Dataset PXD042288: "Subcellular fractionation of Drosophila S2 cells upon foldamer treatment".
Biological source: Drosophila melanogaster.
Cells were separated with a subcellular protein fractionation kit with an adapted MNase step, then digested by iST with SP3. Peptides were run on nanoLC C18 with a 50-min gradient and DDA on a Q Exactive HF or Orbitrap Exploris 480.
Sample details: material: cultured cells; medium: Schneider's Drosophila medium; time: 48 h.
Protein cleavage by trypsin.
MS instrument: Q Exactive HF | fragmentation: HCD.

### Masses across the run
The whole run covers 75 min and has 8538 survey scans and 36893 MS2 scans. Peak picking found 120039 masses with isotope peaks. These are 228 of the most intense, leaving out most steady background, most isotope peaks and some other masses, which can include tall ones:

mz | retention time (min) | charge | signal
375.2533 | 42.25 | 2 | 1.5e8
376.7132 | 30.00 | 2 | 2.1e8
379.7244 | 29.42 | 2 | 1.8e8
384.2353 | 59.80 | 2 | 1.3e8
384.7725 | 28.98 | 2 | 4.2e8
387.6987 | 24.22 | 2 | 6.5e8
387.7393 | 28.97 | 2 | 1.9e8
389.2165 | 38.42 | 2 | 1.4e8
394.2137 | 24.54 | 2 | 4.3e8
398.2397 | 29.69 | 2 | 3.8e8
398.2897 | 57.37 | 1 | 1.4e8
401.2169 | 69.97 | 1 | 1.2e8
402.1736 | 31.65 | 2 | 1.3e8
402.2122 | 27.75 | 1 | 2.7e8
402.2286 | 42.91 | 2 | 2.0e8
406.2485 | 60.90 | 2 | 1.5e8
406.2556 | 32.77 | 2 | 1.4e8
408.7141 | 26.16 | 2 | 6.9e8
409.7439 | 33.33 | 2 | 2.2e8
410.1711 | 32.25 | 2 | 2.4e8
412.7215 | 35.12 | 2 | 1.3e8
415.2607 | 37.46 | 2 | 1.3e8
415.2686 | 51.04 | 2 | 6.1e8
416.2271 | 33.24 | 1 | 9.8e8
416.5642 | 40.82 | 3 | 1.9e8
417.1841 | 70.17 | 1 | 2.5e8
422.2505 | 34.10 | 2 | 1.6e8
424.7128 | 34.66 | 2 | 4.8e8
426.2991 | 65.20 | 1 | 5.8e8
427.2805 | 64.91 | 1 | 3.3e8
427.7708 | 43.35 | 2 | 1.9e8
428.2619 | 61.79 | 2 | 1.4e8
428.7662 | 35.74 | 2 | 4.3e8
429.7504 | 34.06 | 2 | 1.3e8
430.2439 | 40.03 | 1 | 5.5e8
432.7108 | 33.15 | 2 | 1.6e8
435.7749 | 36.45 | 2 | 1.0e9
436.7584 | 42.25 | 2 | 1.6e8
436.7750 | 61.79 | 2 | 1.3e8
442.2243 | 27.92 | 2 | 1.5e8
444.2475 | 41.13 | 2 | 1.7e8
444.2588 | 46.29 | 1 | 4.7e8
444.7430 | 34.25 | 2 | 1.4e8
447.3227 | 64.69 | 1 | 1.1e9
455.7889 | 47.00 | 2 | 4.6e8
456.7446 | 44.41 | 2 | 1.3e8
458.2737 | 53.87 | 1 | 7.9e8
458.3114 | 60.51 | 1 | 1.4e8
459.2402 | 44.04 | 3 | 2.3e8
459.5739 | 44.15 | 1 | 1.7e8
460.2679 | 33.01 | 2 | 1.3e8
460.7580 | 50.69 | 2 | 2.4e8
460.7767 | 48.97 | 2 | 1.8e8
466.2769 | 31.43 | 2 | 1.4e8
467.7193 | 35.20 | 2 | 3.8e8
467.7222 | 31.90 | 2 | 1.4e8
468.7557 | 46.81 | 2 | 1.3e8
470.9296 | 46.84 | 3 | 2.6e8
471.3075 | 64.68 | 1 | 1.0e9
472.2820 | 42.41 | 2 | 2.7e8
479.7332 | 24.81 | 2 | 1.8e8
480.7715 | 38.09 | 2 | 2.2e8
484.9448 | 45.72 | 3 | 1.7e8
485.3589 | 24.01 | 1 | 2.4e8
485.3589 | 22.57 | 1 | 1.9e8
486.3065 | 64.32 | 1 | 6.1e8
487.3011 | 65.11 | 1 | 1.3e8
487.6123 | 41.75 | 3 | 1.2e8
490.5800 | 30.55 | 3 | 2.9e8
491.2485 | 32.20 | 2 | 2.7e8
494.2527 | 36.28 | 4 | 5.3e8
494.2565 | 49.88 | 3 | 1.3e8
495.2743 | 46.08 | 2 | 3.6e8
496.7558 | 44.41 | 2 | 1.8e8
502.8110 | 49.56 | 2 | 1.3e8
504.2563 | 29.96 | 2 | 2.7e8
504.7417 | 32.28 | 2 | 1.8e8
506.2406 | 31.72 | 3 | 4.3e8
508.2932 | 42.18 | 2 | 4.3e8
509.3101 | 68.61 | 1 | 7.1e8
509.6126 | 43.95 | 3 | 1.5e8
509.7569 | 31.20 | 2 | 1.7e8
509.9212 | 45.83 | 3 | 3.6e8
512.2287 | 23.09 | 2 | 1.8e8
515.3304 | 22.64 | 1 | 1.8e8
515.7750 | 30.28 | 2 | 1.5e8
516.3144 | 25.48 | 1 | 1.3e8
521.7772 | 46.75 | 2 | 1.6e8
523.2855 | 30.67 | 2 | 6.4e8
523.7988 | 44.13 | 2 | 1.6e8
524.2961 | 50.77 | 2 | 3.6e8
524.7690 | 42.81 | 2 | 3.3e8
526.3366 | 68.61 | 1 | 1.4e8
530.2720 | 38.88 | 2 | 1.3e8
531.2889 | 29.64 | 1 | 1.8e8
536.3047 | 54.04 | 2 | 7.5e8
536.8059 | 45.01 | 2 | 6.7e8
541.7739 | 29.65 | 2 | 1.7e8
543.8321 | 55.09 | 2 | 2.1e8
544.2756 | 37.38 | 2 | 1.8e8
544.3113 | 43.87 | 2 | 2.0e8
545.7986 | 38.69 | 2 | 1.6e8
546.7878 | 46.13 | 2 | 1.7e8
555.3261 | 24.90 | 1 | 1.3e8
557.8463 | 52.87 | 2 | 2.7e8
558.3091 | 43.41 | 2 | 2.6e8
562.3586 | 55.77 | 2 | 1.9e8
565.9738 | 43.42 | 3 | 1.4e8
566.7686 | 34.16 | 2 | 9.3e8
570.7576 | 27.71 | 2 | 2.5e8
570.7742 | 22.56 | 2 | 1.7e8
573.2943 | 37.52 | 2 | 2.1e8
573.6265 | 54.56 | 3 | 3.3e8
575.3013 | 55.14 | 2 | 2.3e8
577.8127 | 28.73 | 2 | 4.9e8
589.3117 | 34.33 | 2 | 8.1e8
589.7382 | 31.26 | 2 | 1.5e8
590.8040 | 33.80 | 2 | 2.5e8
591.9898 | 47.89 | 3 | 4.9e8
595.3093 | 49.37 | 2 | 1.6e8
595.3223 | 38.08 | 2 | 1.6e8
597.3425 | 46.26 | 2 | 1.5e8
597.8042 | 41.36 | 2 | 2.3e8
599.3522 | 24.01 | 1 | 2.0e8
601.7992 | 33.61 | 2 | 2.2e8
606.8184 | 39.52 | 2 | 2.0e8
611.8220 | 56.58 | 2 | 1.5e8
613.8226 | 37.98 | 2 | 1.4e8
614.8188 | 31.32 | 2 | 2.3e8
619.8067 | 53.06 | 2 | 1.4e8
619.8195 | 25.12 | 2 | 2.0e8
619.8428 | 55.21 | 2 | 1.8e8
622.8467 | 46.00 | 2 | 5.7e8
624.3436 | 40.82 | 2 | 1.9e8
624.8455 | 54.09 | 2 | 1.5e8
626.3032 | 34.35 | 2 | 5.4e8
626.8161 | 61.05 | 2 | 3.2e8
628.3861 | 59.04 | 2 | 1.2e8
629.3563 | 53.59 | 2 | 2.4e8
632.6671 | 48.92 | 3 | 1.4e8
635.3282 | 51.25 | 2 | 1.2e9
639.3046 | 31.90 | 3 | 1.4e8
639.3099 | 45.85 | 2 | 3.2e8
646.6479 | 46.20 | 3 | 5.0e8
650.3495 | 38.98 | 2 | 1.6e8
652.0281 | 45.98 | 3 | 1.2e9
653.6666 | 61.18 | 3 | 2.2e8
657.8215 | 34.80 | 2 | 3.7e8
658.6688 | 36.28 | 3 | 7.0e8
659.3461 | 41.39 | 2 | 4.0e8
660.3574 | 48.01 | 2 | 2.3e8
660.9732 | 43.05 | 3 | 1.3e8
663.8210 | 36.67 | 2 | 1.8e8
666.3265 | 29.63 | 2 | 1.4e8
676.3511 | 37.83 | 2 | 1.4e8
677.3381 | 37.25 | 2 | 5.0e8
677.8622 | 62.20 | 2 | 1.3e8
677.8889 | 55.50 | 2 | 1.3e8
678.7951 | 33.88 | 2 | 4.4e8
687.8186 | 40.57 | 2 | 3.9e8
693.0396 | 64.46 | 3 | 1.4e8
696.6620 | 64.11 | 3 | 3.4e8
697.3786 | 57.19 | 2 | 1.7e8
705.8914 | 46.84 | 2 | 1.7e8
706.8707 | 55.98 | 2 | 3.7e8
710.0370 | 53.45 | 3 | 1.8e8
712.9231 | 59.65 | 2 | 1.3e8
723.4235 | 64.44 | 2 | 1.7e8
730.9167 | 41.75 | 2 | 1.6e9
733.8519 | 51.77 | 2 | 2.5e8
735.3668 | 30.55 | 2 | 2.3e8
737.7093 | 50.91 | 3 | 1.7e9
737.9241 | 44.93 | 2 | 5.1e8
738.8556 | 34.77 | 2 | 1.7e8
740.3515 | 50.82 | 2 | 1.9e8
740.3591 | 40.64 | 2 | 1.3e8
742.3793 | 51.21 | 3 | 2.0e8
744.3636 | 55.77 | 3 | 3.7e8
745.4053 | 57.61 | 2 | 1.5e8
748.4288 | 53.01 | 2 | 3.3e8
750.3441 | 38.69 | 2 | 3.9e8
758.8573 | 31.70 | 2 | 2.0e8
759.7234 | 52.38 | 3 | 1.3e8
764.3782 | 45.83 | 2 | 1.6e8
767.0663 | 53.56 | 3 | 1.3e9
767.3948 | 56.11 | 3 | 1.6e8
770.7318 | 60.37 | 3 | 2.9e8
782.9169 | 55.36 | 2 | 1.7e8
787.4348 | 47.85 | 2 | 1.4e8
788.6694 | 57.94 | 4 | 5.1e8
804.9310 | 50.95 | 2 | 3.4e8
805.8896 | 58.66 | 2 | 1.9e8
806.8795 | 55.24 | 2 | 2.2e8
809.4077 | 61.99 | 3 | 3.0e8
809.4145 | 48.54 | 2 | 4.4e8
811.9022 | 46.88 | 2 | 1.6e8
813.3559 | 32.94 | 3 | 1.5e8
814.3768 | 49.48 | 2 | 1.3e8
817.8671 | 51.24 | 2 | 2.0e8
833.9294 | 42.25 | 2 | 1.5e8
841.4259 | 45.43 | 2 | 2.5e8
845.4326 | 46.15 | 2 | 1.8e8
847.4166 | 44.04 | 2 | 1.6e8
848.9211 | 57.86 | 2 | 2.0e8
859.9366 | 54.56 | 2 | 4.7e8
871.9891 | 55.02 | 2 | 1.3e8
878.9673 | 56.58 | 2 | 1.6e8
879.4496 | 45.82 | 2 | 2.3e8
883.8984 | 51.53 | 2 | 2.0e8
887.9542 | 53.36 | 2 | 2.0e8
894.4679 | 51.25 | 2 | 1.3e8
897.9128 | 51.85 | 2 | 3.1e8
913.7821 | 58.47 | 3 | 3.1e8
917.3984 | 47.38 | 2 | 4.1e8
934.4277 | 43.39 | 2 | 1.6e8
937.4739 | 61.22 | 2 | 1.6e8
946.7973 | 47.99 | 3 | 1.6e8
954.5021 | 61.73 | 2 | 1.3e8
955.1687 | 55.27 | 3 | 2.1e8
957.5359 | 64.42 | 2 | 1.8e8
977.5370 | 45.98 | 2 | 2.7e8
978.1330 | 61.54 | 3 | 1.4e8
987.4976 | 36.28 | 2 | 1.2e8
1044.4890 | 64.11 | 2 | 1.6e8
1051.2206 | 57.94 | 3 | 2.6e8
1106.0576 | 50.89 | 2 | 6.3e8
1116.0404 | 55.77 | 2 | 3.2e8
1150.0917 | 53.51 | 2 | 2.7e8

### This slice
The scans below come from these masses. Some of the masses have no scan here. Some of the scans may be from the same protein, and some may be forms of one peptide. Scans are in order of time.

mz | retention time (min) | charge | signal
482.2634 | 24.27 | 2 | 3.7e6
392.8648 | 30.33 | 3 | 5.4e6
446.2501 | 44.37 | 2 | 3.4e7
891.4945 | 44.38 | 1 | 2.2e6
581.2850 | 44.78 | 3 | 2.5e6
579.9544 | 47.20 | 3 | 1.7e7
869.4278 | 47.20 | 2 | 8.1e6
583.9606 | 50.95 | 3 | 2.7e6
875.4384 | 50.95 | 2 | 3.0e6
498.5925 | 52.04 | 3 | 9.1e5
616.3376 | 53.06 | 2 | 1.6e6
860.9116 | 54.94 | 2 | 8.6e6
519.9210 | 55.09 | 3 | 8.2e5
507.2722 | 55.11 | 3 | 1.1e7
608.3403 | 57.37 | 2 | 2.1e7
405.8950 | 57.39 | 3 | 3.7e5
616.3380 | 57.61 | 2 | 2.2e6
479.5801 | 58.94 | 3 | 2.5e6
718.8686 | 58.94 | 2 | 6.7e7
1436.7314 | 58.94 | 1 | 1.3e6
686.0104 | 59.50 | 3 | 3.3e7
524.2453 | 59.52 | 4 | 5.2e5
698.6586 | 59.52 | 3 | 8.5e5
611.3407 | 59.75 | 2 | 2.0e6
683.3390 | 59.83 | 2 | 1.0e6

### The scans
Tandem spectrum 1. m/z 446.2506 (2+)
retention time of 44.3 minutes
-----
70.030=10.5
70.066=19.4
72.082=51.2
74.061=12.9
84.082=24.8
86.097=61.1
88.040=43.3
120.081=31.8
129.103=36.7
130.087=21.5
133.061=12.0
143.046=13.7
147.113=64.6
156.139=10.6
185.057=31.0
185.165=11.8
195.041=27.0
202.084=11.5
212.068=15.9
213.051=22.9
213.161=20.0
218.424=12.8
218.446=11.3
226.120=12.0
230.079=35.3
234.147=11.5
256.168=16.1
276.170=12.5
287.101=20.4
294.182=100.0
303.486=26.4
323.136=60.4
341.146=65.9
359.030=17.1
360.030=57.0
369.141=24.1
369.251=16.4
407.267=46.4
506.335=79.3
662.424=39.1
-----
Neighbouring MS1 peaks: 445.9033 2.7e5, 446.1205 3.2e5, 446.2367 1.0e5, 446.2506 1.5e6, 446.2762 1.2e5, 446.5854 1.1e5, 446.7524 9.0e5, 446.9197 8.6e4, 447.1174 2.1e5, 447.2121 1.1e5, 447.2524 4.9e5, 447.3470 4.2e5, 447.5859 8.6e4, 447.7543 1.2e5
Peak assignments: 147.113 = y1 | 294.182 = y2 | 407.267 = y3 | 506.335 = y4 | 662.424 = y6 | 230.079 = b2 | 287.101 = b3 | 129.103 = y1-H2O | 130.087 = y1-NH3 | 276.170 = y2-H2O | 212.068 = b2-H2O | 213.051 = b2-NH3 | 369.141 = b4-NH3 | 88.040 = a1 | 202.084 = a2 | 185.165 = internal-VL-CO | 213.161 = internal-VL | 256.168 = internal-GVV | 369.251 = internal-GVVL | 72.082 = imm V | 84.082 = imm K-NH3 | 86.097 = imm L/I | 120.081 = imm F
Hits: {"DNGVVLFK": "confident, 99%"}

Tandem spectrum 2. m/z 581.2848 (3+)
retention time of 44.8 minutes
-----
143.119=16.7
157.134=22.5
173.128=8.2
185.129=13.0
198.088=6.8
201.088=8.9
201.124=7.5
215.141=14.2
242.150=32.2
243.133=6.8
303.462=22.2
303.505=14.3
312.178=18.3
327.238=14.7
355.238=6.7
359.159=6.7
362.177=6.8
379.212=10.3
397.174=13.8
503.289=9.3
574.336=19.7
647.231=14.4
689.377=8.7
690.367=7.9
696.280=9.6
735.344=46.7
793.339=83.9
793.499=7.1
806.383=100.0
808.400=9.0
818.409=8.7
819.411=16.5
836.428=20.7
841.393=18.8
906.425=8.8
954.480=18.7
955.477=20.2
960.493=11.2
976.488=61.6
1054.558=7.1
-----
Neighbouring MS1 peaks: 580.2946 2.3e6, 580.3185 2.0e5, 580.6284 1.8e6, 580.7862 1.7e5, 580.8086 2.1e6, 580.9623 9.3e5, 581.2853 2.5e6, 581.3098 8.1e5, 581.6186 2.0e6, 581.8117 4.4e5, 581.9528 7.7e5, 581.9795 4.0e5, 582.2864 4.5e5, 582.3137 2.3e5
Peak assignments: 696.280 = y5 | 793.339 = y6 | 397.174 = y6^2+ | 906.425 = y7 | 379.212 = b3 | 836.428 = b7 | 689.377 = b6-H2O | 690.367 = b6-NH3 | 818.409 = b7-H2O | 819.411 = b7-NH3 | 647.231 = internal-PEDW(+3.99)D
Hits: {"QHLLSQELPEDW(+3.99)DK": "unlikely, 35%"}

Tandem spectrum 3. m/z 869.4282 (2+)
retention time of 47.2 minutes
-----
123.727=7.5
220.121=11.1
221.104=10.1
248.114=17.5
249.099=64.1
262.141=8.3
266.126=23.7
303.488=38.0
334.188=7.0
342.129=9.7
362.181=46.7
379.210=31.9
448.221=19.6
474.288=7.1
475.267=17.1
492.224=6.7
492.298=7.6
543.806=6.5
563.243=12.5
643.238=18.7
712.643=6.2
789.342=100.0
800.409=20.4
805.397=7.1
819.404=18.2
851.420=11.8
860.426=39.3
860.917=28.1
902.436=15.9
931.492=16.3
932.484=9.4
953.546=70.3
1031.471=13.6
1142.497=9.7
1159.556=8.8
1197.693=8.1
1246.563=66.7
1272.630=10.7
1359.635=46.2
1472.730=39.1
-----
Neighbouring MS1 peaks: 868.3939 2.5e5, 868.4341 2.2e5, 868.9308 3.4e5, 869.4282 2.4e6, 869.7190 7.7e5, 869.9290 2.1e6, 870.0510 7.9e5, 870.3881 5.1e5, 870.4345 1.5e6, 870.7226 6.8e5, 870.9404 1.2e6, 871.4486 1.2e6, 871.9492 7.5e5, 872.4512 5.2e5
Peak assignments: 262.141 = y2 | 448.221 = y3 | 563.243 = y4 | 789.342 = y6 | 902.436 = y7 | 1031.471 = y8 | 1246.563 = y10 | 1359.635 = y11 | 1472.730 = y12 | 805.397 = y13^2+ | 266.126 = b2 | 379.210 = b3 | 492.298 = b4 | 475.267 = b8^2+ | 1142.497 = y9-NH3 | 248.114 = b2-H2O | 249.099 = b2-NH3 | 362.181 = b3-NH3 | 474.288 = b4-H2O | 819.404 = b7-NH3 | 931.492 = b8-H2O | 932.484 = b8-NH3 | 1272.630 = b11-H2O | 860.426 = precursor-H2O^2+ | 860.917 = precursor-NH3^2+ | 342.129 = internal-PED | 643.238 = internal-PEDWD
Hits: {"QHLLSQELPEDWDK": "confident, 99%"}

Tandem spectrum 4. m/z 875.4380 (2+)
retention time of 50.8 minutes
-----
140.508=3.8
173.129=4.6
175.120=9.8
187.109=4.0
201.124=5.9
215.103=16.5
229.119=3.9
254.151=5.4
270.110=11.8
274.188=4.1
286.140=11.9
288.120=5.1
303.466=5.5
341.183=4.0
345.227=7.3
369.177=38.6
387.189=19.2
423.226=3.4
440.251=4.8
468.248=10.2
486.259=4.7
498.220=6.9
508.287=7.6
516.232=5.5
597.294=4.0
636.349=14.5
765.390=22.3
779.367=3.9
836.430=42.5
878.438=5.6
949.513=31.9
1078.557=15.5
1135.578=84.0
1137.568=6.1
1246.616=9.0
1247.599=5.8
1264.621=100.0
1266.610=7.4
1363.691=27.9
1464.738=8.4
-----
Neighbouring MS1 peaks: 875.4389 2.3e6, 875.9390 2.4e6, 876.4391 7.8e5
Peak assignments: 175.120 = y1 | 274.188 = y2 | 345.227 = y3 | 508.287 = y4 | 636.349 = y5 | 765.390 = y6 | 836.430 = y7 | 949.513 = y8 | 1078.557 = y9 | 1135.578 = y10 | 1264.621 = y11 | 1363.691 = y12 | 1464.738 = y13 | 215.103 = b2 | 286.140 = b3 | 387.189 = b4 | 486.259 = b5 | 1246.616 = y11-H2O | 1247.599 = y11-NH3 | 369.177 = b4-H2O | 468.248 = b5-H2O | 597.294 = b6-H2O | 187.109 = a2 | 173.129 = internal-TV-CO | 201.124 = internal-TV | 229.119 = internal-VE | 270.110 = internal-DAT-H2O | 288.120 = internal-DAT
Hits: {"VDATVEGELAEQYAVR": "confident, 99%"}

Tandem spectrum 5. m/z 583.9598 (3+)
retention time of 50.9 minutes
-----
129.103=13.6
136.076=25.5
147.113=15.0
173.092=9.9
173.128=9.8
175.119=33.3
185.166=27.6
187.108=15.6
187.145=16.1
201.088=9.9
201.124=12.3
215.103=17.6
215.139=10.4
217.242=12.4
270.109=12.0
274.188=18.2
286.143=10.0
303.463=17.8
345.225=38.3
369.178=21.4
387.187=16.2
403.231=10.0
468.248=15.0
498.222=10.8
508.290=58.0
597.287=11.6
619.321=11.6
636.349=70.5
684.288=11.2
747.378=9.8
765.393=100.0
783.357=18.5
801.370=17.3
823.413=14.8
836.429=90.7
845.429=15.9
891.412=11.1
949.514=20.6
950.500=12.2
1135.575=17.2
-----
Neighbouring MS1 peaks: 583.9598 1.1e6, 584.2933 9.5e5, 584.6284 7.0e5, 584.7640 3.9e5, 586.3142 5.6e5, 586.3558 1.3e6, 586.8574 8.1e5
The same neutral mass as scan 4, in a different charge state and at about the same time. The peaks in common include scan 4's y2, y3, y4, y5, y6, y7, y8 and y10.
Peak assignments: 175.119 = y1 | 274.188 = y2 | 345.225 = y3 | 508.290 = y4 | 636.349 = y5 | 765.393 = y6 | 836.429 = y7 | 949.514 = y8 | 1135.575 = y10 | 215.103 = b2 | 286.143 = b3 | 387.187 = b4 | 801.370 = b8 | 619.321 = y5-NH3 | 747.378 = y6-H2O | 369.178 = b4-H2O | 468.248 = b5-H2O | 597.287 = b6-H2O | 783.357 = b8-H2O | 187.108 = a2 | 173.092 = internal-AT | 173.128 = internal-TV-CO | 201.088 = internal-AE | 201.124 = internal-TV | 136.076 = imm Y
Hits: {"VDATVEGELAEQYAVR": "confident, 99%"}

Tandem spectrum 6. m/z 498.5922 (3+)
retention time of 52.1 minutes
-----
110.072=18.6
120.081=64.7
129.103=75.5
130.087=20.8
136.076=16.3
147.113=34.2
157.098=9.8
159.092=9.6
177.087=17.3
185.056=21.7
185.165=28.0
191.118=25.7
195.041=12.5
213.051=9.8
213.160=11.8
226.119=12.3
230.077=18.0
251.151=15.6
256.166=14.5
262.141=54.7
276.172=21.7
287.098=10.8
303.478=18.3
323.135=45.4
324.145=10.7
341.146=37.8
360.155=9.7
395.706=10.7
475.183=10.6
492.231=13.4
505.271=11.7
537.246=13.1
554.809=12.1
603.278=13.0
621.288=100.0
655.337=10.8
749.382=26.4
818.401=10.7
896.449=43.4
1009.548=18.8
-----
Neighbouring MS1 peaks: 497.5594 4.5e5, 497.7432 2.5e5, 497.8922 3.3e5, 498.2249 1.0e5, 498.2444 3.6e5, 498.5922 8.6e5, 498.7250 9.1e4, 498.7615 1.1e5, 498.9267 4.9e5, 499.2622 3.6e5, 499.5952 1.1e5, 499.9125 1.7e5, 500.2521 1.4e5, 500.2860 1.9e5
Relative to scan 1, this peptide measures about 602.27 Da heavier. The peaks in common include that scan's b2, b3 and y1. Shifted by that mass: scan 1's y2 to 896.449 (y7 here).
Peak assignments: 147.113 = y1 | 262.141 = y2 | 621.288 = y5 | 749.382 = y6 | 896.449 = y7 | 505.271 = y8^2+ | 554.809 = y9^2+ | 230.077 = b2 | 287.098 = b3 | 129.103 = y1-H2O | 130.087 = y1-NH3 | 603.278 = y5-H2O | 213.051 = b2-NH3 | 157.098 = internal-GV | 185.165 = internal-VL-CO | 213.160 = internal-VL | 256.166 = internal-GVV | 276.172 = internal-FK | 360.155 = internal-PFD | 475.183 = internal-PFDD | 120.081 = imm F
Hits: {"DNGVVLFKPFDDK": "confident, 99%"}

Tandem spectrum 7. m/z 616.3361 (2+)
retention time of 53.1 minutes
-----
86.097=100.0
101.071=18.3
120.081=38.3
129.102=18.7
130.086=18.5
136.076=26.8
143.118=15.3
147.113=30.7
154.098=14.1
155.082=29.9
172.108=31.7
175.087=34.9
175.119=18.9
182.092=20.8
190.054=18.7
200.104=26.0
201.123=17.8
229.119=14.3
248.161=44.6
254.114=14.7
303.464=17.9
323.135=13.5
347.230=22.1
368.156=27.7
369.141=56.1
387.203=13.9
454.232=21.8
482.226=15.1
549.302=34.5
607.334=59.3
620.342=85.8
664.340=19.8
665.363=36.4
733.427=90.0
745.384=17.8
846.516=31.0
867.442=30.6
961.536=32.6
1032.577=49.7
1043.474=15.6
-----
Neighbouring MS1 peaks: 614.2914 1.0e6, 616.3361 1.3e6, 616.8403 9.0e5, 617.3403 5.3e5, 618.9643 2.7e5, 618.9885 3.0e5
Peak assignments: 147.113 = y1 | 248.161 = y2 | 347.230 = y3 | 549.302 = y4 | 620.342 = y5 | 733.427 = y6 | 846.516 = y7 | 961.536 = y8 | 1032.577 = y9 | 200.104 = b2 | 129.102 = y1-H2O | 130.086 = y1-NH3 | 182.092 = b2-H2O | 254.114 = b3-NH3 | 368.156 = b4-H2O | 369.141 = b4-NH3 | 482.226 = b5-NH3 | 665.363 = b7-H2O | 867.442 = b8-H2O | 101.071 = a1 | 172.108 = a2 | 607.334 = precursor-H2O^2+ | 201.123 = internal-VT | 229.119 = internal-DI | 387.203 = internal-IAW(+15.99) | 86.097 = imm L/I
Hits: {"QAADIIAW(+15.99)VTK": "probable, 90%"}

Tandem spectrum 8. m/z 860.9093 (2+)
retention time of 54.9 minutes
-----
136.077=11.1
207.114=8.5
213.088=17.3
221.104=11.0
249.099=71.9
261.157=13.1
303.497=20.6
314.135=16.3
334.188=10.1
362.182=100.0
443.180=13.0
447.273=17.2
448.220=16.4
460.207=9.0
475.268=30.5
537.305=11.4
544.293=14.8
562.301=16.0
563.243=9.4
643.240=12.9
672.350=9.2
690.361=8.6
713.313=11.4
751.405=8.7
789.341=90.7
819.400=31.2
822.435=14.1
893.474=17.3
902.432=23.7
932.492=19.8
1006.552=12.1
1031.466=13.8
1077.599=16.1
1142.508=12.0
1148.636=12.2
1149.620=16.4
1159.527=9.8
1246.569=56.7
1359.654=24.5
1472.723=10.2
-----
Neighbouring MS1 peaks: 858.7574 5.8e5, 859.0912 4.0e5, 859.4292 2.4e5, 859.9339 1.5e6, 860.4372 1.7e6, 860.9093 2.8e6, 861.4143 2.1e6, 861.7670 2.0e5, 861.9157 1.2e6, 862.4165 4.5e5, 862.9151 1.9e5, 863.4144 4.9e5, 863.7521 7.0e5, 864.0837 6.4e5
Compared with scan 3, this peptide measures about 17.04 Da lighter. The peaks in common include scan 3's y3, y4, y6, y7, y8, y10, y11 and y12. Shifted by that mass: that scan's b3 to 362.182, b4 to 475.268.
Peak assignments: 448.220 = y3 | 563.243 = y4 | 789.341 = y6 | 902.432 = y7 | 1031.466 = y8 | 1159.527 = y9 | 1246.569 = y10 | 1359.654 = y11 | 1472.723 = y12 | 249.099 = b2 | 362.182 = b3 | 475.268 = b4 | 562.301 = b5 | 690.361 = b6 | 819.400 = b7 | 932.492 = b8 | 1142.508 = y9-NH3 | 544.293 = b5-H2O | 672.350 = b6-H2O | 221.104 = a2 | 334.188 = a3 | 447.273 = a4 | 643.240 = internal-PEDWD
Hits: {"(-17.03)-QHLLSQELPEDWDK": "confident, 99%"}

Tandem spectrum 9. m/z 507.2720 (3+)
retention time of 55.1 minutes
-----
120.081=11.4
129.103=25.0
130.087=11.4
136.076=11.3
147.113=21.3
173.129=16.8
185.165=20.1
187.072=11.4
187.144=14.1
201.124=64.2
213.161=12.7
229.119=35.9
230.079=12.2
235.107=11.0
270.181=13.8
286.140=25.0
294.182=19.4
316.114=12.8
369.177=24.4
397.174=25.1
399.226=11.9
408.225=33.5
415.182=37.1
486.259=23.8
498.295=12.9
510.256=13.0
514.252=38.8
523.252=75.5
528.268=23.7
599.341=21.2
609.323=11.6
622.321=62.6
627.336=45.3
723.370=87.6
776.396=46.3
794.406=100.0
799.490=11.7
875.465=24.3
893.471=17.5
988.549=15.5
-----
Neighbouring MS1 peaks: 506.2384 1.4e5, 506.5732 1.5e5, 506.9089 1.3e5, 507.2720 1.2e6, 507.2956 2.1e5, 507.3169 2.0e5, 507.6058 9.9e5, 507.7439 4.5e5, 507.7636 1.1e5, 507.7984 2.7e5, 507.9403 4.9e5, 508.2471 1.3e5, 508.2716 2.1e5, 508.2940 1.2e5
Peak assignments: 147.113 = y1 | 294.182 = y2 | 408.225 = y3 | 523.252 = y4 | 622.321 = y5 | 723.370 = y6 | 794.406 = y7 | 893.471 = y8 | 229.119 = b2 | 415.182 = b4 | 514.252 = b5 | 627.336 = b6 | 129.103 = y1-H2O | 130.087 = y1-NH3 | 776.396 = y7-H2O | 875.465 = y8-H2O | 988.549 = y9-H2O | 397.174 = b4-H2O | 609.323 = b6-H2O | 201.124 = a2 | 486.259 = a5 | 599.341 = a6 | 185.165 = internal-VL-CO | 187.072 = internal-EG | 213.161 = internal-VL | 230.079 = internal-DN | 270.181 = internal-GVL | 286.140 = internal-EGV | 316.114 = internal-EEG | 399.226 = internal-EGVL | 120.081 = imm F
Hits: {"VEEGVLVATVDNFK": "confident, 99%"}

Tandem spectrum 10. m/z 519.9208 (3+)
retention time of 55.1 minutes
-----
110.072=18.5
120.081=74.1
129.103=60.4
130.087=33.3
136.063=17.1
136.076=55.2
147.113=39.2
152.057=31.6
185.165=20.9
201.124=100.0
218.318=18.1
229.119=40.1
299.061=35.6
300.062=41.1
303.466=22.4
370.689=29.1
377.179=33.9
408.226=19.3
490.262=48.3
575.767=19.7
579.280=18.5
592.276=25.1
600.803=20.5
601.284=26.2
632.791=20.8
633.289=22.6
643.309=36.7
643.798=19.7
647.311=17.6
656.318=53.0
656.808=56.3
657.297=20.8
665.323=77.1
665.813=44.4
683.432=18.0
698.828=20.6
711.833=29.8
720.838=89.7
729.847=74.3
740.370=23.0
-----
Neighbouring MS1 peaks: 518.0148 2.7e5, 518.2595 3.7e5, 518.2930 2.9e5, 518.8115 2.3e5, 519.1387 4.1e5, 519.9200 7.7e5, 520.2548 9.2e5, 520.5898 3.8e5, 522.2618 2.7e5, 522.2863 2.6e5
Peak assignments: 147.113 = y1 | 408.226 = y3 | 600.803 = y11^2+ | 665.323 = y12^2+ | 729.847 = y13^2+ | 229.119 = b2 | 129.103 = y1-H2O | 130.087 = y1-NH3 | 656.318 = y12-H2O^2+ | 656.808 = y12-NH3^2+ | 720.838 = y13-H2O^2+ | 201.124 = a2 | 120.081 = imm F
Hits: {"VEEGVLVATVDNFK, carrying a calcium ion in place of two protons (+37.947 Da) at an undetermined site": "possible, 40%"}

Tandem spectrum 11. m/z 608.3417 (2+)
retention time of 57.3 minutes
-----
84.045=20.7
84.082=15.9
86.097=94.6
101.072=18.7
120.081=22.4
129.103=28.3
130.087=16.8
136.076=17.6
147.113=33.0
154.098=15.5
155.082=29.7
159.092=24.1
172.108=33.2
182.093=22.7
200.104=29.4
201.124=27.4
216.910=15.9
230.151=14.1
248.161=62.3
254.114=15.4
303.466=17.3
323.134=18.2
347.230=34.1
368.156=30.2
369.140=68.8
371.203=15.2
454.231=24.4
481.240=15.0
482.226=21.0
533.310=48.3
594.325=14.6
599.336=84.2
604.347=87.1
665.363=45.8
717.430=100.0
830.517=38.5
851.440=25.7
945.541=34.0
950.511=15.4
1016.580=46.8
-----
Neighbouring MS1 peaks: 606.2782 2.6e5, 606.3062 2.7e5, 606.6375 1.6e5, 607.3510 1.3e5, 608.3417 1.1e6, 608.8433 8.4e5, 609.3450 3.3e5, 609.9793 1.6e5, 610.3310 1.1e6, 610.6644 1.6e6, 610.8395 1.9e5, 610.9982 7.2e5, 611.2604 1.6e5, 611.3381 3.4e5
Compared with scan 7, this peptide measures about 15.99 Da lighter. Recurring here: that scan's b2, y1, y2 and y3. Shifted by that mass: scan 7's y4 to 533.310, y5 to 604.347, y6 to 717.430, y7 to 830.517, y8 to 945.541.
Peak assignments: 147.113 = y1 | 248.161 = y2 | 347.230 = y3 | 533.310 = y4 | 604.347 = y5 | 717.430 = y6 | 830.517 = y7 | 945.541 = y8 | 1016.580 = y9 | 200.104 = b2 | 129.103 = y1-H2O | 130.087 = y1-NH3 | 230.151 = y2-H2O | 182.093 = b2-H2O | 254.114 = b3-NH3 | 368.156 = b4-H2O | 369.140 = b4-NH3 | 481.240 = b5-H2O | 482.226 = b5-NH3 | 594.325 = b6-H2O | 665.363 = b7-H2O | 851.440 = b8-H2O | 950.511 = b9-H2O | 101.072 = a1 | 172.108 = a2 | 599.336 = precursor-H2O^2+ | 201.124 = internal-VT | 84.045 = imm Q-NH3 | 84.082 = imm K-NH3 | 86.097 = imm L/I | 159.092 = imm W
Hits: {"QAADIIAWVTK": "confident, 99%"}

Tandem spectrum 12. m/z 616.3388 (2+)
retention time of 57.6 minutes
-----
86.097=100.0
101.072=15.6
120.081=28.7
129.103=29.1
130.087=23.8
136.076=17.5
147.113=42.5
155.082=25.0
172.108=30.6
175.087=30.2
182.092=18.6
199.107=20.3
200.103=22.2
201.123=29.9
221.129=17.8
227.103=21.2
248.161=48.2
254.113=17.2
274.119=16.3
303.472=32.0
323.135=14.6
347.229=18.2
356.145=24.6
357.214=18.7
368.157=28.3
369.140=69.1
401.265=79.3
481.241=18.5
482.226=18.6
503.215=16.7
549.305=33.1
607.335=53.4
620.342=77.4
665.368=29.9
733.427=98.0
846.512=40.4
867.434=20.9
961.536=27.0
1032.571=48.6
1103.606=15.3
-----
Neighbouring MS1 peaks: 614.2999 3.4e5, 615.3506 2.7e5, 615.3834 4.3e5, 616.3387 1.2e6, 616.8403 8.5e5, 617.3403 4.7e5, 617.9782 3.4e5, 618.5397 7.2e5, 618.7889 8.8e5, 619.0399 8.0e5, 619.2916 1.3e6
Same precursor as scan 7, but 5 min later. Recurring here: scan 7's y2, y3, y4, y5, y6, y7, y8 and y9.
Peak assignments: 147.113 = y1 | 248.161 = y2 | 347.229 = y3 | 549.305 = y4 | 620.342 = y5 | 733.427 = y6 | 846.512 = y7 | 961.536 = y8 | 1032.571 = y9 | 1103.606 = y10 | 200.103 = b2 | 129.103 = y1-H2O | 130.087 = y1-NH3 | 182.092 = b2-H2O | 254.113 = b3-NH3 | 368.157 = b4-H2O | 369.140 = b4-NH3 | 481.241 = b5-H2O | 482.226 = b5-NH3 | 665.368 = b7-H2O | 867.434 = b8-H2O | 101.072 = a1 | 172.108 = a2 | 607.335 = precursor-H2O^2+ | 201.123 = internal-VT | 274.119 = internal-AW(+15.99) | 86.097 = imm L/I
Hits: {"QAADIIAW(+15.99)VTK": "probable, 90%"}

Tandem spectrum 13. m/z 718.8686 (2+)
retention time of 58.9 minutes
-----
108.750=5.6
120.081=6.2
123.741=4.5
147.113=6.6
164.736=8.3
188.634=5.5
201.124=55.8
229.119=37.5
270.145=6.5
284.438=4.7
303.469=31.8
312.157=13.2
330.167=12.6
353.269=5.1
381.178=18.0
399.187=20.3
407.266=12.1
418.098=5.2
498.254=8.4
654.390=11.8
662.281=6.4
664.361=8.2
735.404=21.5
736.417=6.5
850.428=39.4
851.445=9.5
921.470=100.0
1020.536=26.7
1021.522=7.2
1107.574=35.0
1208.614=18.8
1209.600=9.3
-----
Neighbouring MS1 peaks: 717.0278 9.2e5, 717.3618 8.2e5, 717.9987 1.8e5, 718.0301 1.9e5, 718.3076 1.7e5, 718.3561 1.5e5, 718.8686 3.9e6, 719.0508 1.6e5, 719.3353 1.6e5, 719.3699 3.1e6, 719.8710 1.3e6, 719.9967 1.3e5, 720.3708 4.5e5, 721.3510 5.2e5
Peak assignments: 147.113 = y1 | 407.266 = y3 | 664.361 = y5 | 735.404 = y6 | 850.428 = y7 | 921.470 = y8 | 1020.536 = y9 | 1107.574 = y10 | 1208.614 = y11 | 229.119 = b2 | 330.167 = b3 | 312.157 = b3-H2O | 399.187 = b4-H2O | 498.254 = b5-H2O | 201.124 = a2 | 120.081 = imm F
Hits: {"DLTSVADAEQFLK": "confident, 99%"}

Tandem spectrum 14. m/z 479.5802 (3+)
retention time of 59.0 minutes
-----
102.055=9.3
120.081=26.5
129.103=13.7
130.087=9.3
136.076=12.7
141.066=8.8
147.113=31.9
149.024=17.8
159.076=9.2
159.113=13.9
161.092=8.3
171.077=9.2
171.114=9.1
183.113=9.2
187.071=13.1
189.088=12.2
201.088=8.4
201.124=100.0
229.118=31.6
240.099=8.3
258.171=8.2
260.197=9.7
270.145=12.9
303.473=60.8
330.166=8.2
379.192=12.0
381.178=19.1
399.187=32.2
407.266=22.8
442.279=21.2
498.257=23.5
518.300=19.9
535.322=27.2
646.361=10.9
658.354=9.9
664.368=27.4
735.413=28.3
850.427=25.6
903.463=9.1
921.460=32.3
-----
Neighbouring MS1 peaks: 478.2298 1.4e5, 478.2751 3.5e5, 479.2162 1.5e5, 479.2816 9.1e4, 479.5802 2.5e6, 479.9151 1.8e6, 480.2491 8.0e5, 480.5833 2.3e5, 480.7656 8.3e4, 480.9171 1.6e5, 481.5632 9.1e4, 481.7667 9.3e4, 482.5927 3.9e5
Same neutral mass as scan 13, in a different charge state and at about the same time. Recurring here: scan 13's b2, b3, y1, y3, y5, y6, y7 and y8.
Peak assignments: 147.113 = y1 | 260.197 = y2 | 407.266 = y3 | 535.322 = y4 | 664.368 = y5 | 735.413 = y6 | 850.427 = y7 | 921.460 = y8 | 229.118 = b2 | 330.166 = b3 | 129.103 = y1-H2O | 130.087 = y1-NH3 | 518.300 = y4-NH3 | 646.361 = y5-H2O | 903.463 = y8-H2O | 399.187 = b4-H2O | 498.257 = b5-H2O | 201.124 = a2 | 159.076 = internal-AD-CO | 161.092 = internal-TS-CO | 171.077 = internal-TS-H2O | 171.114 = internal-VA | 187.071 = internal-AD | 189.088 = internal-TS | 201.088 = internal-AE | 102.055 = imm E | 120.081 = imm F
Hits: {"DLTSVADAEQFLK": "confident, 99%"}

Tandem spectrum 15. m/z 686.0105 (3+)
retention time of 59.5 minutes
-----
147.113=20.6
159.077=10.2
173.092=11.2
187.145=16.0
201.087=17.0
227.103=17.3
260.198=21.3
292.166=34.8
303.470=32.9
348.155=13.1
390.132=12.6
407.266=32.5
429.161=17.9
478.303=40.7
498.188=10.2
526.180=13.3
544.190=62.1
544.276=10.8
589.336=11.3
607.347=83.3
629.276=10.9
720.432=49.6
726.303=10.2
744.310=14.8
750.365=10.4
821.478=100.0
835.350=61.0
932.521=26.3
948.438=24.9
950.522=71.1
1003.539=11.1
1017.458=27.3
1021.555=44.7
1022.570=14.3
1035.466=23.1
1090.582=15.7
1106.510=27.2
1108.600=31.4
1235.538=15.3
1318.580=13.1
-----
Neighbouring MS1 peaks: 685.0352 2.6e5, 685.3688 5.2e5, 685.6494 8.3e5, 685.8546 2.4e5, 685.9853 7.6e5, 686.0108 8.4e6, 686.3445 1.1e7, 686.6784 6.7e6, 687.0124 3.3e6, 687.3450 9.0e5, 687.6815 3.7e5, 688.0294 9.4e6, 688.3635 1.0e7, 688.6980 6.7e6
Peak assignments: 147.113 = y1 | 260.198 = y2 | 407.266 = y3 | 478.303 = y4 | 607.347 = y5 | 720.432 = y6 | 821.478 = y7 | 950.522 = y8 | 1021.555 = y9 | 1108.600 = y10 | 292.166 = b2 | 835.350 = b7 | 948.438 = b8 | 1035.466 = b9 | 1106.510 = b10 | 1235.538 = b11 | 589.336 = y5-H2O | 932.521 = y8-H2O | 1003.539 = y9-H2O | 1090.582 = y10-H2O | 1017.458 = b9-H2O | 1318.580 = b12-H2O | 159.077 = internal-SA | 173.092 = internal-AE-CO | 201.087 = internal-AE | 227.103 = internal-PE | 348.155 = internal-EAF | 429.161 = internal-PESD | 544.190 = internal-PESDD
Hits: {"YKPESDDLSAETIEAFLK": "confident, 99%"}

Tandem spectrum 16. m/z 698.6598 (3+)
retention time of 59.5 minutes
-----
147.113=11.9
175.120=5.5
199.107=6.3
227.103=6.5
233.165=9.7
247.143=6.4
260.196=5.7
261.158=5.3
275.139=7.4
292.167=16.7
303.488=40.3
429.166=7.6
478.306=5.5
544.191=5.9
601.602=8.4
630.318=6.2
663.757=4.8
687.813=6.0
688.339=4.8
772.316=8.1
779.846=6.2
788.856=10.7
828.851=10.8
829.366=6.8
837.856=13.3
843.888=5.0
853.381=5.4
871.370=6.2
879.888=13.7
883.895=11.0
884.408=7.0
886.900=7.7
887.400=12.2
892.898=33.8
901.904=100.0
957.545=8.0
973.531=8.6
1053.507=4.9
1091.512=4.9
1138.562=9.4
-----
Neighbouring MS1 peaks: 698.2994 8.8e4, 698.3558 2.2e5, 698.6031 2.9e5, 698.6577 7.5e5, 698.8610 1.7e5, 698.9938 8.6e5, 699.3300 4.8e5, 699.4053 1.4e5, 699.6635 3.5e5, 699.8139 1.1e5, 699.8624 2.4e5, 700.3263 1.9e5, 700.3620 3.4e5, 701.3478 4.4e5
Peak assignments: 147.113 = y1 | 260.196 = y2 | 478.306 = y4 | 630.318 = y11^2+ | 788.856 = y14^2+ | 853.381 = y15^2+ | 901.904 = y16^2+ | 601.602 = y16^3+ | 292.167 = b2 | 779.846 = y14-H2O^2+ | 892.898 = y16-H2O^2+ | 275.139 = b2-NH3 | 199.107 = internal-PE-CO | 227.103 = internal-PE | 233.165 = internal-FL-CO | 261.158 = internal-FL | 544.191 = internal-PESDD
Hits: {"YKPESDDLSAETIEAFLK plus a calcium ion in place of two protons (+37.947 Da), site not determined": "possible, 40%"}

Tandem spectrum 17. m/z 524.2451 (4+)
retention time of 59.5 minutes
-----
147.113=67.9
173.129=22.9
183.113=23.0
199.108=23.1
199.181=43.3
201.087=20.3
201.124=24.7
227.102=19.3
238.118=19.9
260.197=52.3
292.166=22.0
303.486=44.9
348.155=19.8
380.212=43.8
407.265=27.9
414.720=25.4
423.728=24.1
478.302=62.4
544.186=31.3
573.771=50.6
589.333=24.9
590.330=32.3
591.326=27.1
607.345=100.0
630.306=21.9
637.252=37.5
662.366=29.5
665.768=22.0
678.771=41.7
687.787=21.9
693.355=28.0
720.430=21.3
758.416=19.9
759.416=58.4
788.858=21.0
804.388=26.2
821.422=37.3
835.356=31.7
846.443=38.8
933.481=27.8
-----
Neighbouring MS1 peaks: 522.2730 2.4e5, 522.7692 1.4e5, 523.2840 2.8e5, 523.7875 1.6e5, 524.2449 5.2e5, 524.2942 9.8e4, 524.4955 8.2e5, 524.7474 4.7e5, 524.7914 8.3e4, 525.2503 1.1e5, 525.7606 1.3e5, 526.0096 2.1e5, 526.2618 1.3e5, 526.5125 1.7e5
Relative to scan 15, this peptide measures about 37.94 Da heavier. Shared peaks include scan 15's b2, y1, y2, y3, y4, y5 and y6.
Peak assignments: 147.113 = y1 | 260.197 = y2 | 407.265 = y3 | 478.302 = y4 | 607.345 = y5 | 720.430 = y6 | 573.771 = y10^2+ | 788.858 = y14^2+ | 292.166 = b2 | 637.252 = b11^2+ | 589.333 = y5-H2O | 678.771 = b12-H2O^2+ | 173.129 = internal-LS-CO | 183.113 = internal-LS-H2O | 199.108 = internal-PE-CO | 201.087 = internal-EA | 201.124 = internal-LS | 227.102 = internal-PE | 348.155 = internal-EAF | 544.186 = internal-PESDD
Hits: {"YKPESDDLSAETIEAFLK plus a calcium ion in place of two protons (+37.947 Da), site not determined": "probable, 90%"}

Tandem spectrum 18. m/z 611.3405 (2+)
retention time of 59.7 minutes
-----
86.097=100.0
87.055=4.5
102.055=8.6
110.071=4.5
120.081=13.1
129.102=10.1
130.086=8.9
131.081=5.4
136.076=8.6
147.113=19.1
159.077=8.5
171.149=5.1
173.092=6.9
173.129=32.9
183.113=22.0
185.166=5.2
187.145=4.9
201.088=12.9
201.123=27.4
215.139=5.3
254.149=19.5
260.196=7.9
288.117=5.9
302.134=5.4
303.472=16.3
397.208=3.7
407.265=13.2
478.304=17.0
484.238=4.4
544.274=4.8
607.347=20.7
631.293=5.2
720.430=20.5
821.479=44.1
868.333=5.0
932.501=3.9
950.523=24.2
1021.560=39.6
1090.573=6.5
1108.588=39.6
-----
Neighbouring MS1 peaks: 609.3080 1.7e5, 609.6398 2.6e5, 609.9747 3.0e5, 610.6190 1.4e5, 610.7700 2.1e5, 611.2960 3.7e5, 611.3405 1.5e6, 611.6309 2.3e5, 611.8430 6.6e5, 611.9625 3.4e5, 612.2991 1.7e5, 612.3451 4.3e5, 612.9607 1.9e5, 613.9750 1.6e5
Against scan 15, this peptide measures about 834.34 Da lighter. Recurring here: that scan's y3, y4, y5, y6, y7, y8, y9 and y10. Moved by the same mass: that scan's b9 to 201.123 (b2 here).
Peak assignments: 147.113 = y1 | 260.196 = y2 | 407.265 = y3 | 478.304 = y4 | 607.347 = y5 | 720.430 = y6 | 821.479 = y7 | 950.523 = y8 | 1021.560 = y9 | 1108.588 = y10 | 201.123 = b2 | 129.102 = y1-H2O | 130.086 = y1-NH3 | 932.501 = y8-H2O | 1090.573 = y10-H2O | 183.113 = b2-H2O | 254.149 = b3-H2O | 484.238 = b5-H2O | 173.129 = a2 | 131.081 = internal-SA-CO | 159.077 = internal-SA | 173.092 = internal-AE-CO | 187.145 = internal-TI-CO | 201.088 = internal-AE | 215.139 = internal-TI | 288.117 = internal-SAE | 302.134 = internal-AET | 86.097 = imm L/I | 102.055 = imm E | 120.081 = imm F
Hits: {"LSAETIEAFLK": "confident, 99%"}

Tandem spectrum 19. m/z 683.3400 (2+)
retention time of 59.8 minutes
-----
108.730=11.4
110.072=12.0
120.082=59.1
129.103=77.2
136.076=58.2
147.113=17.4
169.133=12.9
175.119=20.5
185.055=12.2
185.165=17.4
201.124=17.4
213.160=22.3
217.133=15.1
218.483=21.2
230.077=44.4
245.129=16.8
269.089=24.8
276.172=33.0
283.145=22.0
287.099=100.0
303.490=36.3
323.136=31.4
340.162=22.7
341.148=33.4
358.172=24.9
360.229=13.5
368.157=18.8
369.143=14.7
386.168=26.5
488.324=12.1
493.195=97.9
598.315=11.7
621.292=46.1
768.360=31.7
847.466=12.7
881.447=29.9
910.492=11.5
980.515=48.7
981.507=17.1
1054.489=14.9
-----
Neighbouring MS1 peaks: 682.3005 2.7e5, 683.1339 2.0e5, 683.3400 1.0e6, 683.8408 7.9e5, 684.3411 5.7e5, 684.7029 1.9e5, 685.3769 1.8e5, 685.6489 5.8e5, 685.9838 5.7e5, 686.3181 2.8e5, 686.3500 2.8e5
Compared with scan 6, this peptide measures about 128.09 Da lighter. Shared peaks include scan 6's b2 and b3. Shifted by that mass: scan 6's y5 to 493.195 (y4 here), y6 to 621.292 (y5 here), y7 to 768.360 (y6 here).
Peak assignments: 493.195 = y4 | 621.292 = y5 | 768.360 = y6 | 881.447 = y7 | 980.515 = y8 | 230.077 = b2 | 287.099 = b3 | 386.168 = b4 | 598.315 = b6 | 269.089 = b3-H2O | 368.157 = b4-H2O | 369.143 = b4-NH3 | 358.172 = a4 | 185.165 = internal-VL-CO | 213.160 = internal-VL | 217.133 = internal-PF-CO | 245.129 = internal-PF | 276.172 = internal-FK | 360.229 = internal-VLF | 488.324 = internal-VLFK | 120.082 = imm F
Hits: {"DNGVVLFKPFDD": "confident, 99%"}

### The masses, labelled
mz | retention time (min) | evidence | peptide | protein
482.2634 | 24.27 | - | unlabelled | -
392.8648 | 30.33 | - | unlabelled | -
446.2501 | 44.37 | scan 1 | DNGVVLFK | Pdi
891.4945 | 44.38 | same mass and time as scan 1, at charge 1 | DNGVVLFK | Pdi
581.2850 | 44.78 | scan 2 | QHLLSQELPEDW(+3.99)DK (only a guess) | Pdi, if the peptide is right
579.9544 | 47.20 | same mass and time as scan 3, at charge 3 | QHLLSQELPEDWDK | Pdi
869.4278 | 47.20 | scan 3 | QHLLSQELPEDWDK | Pdi
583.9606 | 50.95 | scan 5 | VDATVEGELAEQYAVR | Pdi
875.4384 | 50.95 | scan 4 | VDATVEGELAEQYAVR | Pdi
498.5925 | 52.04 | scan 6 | DNGVVLFKPFDDK | Pdi
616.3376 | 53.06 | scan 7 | QAADIIAW(+15.99)VTK | Pdi
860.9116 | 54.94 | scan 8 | (-17.03)-QHLLSQELPEDWDK | Pdi
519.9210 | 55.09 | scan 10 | VEEGVLVATVDNFK plus a calcium ion in place of two protons (+37.947 Da), site not determined (only a guess) | Pdi, if the peptide is right
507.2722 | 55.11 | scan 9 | VEEGVLVATVDNFK | Pdi
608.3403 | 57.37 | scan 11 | QAADIIAWVTK | Pdi
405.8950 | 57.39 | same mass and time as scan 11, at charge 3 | QAADIIAWVTK | Pdi
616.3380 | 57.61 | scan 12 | QAADIIAW(+15.99)VTK | Pdi
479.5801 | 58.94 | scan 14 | DLTSVADAEQFLK | Pdi
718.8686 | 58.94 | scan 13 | DLTSVADAEQFLK | Pdi
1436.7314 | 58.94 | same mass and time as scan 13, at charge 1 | DLTSVADAEQFLK | Pdi
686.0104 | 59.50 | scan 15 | YKPESDDLSAETIEAFLK | Pdi
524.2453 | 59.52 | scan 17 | YKPESDDLSAETIEAFLK with a calcium ion in place of two protons (+37.947 Da) (unlocalised) | Pdi
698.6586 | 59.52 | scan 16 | YKPESDDLSAETIEAFLK and a calcium ion in place of two protons (+37.947 Da), position not fixed by the fragments (only a guess) | Pdi, if the peptide is right
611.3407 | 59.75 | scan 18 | LSAETIEAFLK | Pdi
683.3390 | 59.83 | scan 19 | DNGVVLFKPFDD | Pdi

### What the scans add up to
- Scans 1, 3, 4, 5, 6, 7, 8, 9, 11, 12, 13, 14, 15, 17, 18 and 19: 10 peptides of Protein disulfide-isomerase (Pdi, P54399). These scans cover residues 25-38, 85-100, 121-131, 139-151, 200-212, 327-344 and 353-366 of its 496 residues. Scans 2, 10 and 16 may belong here too.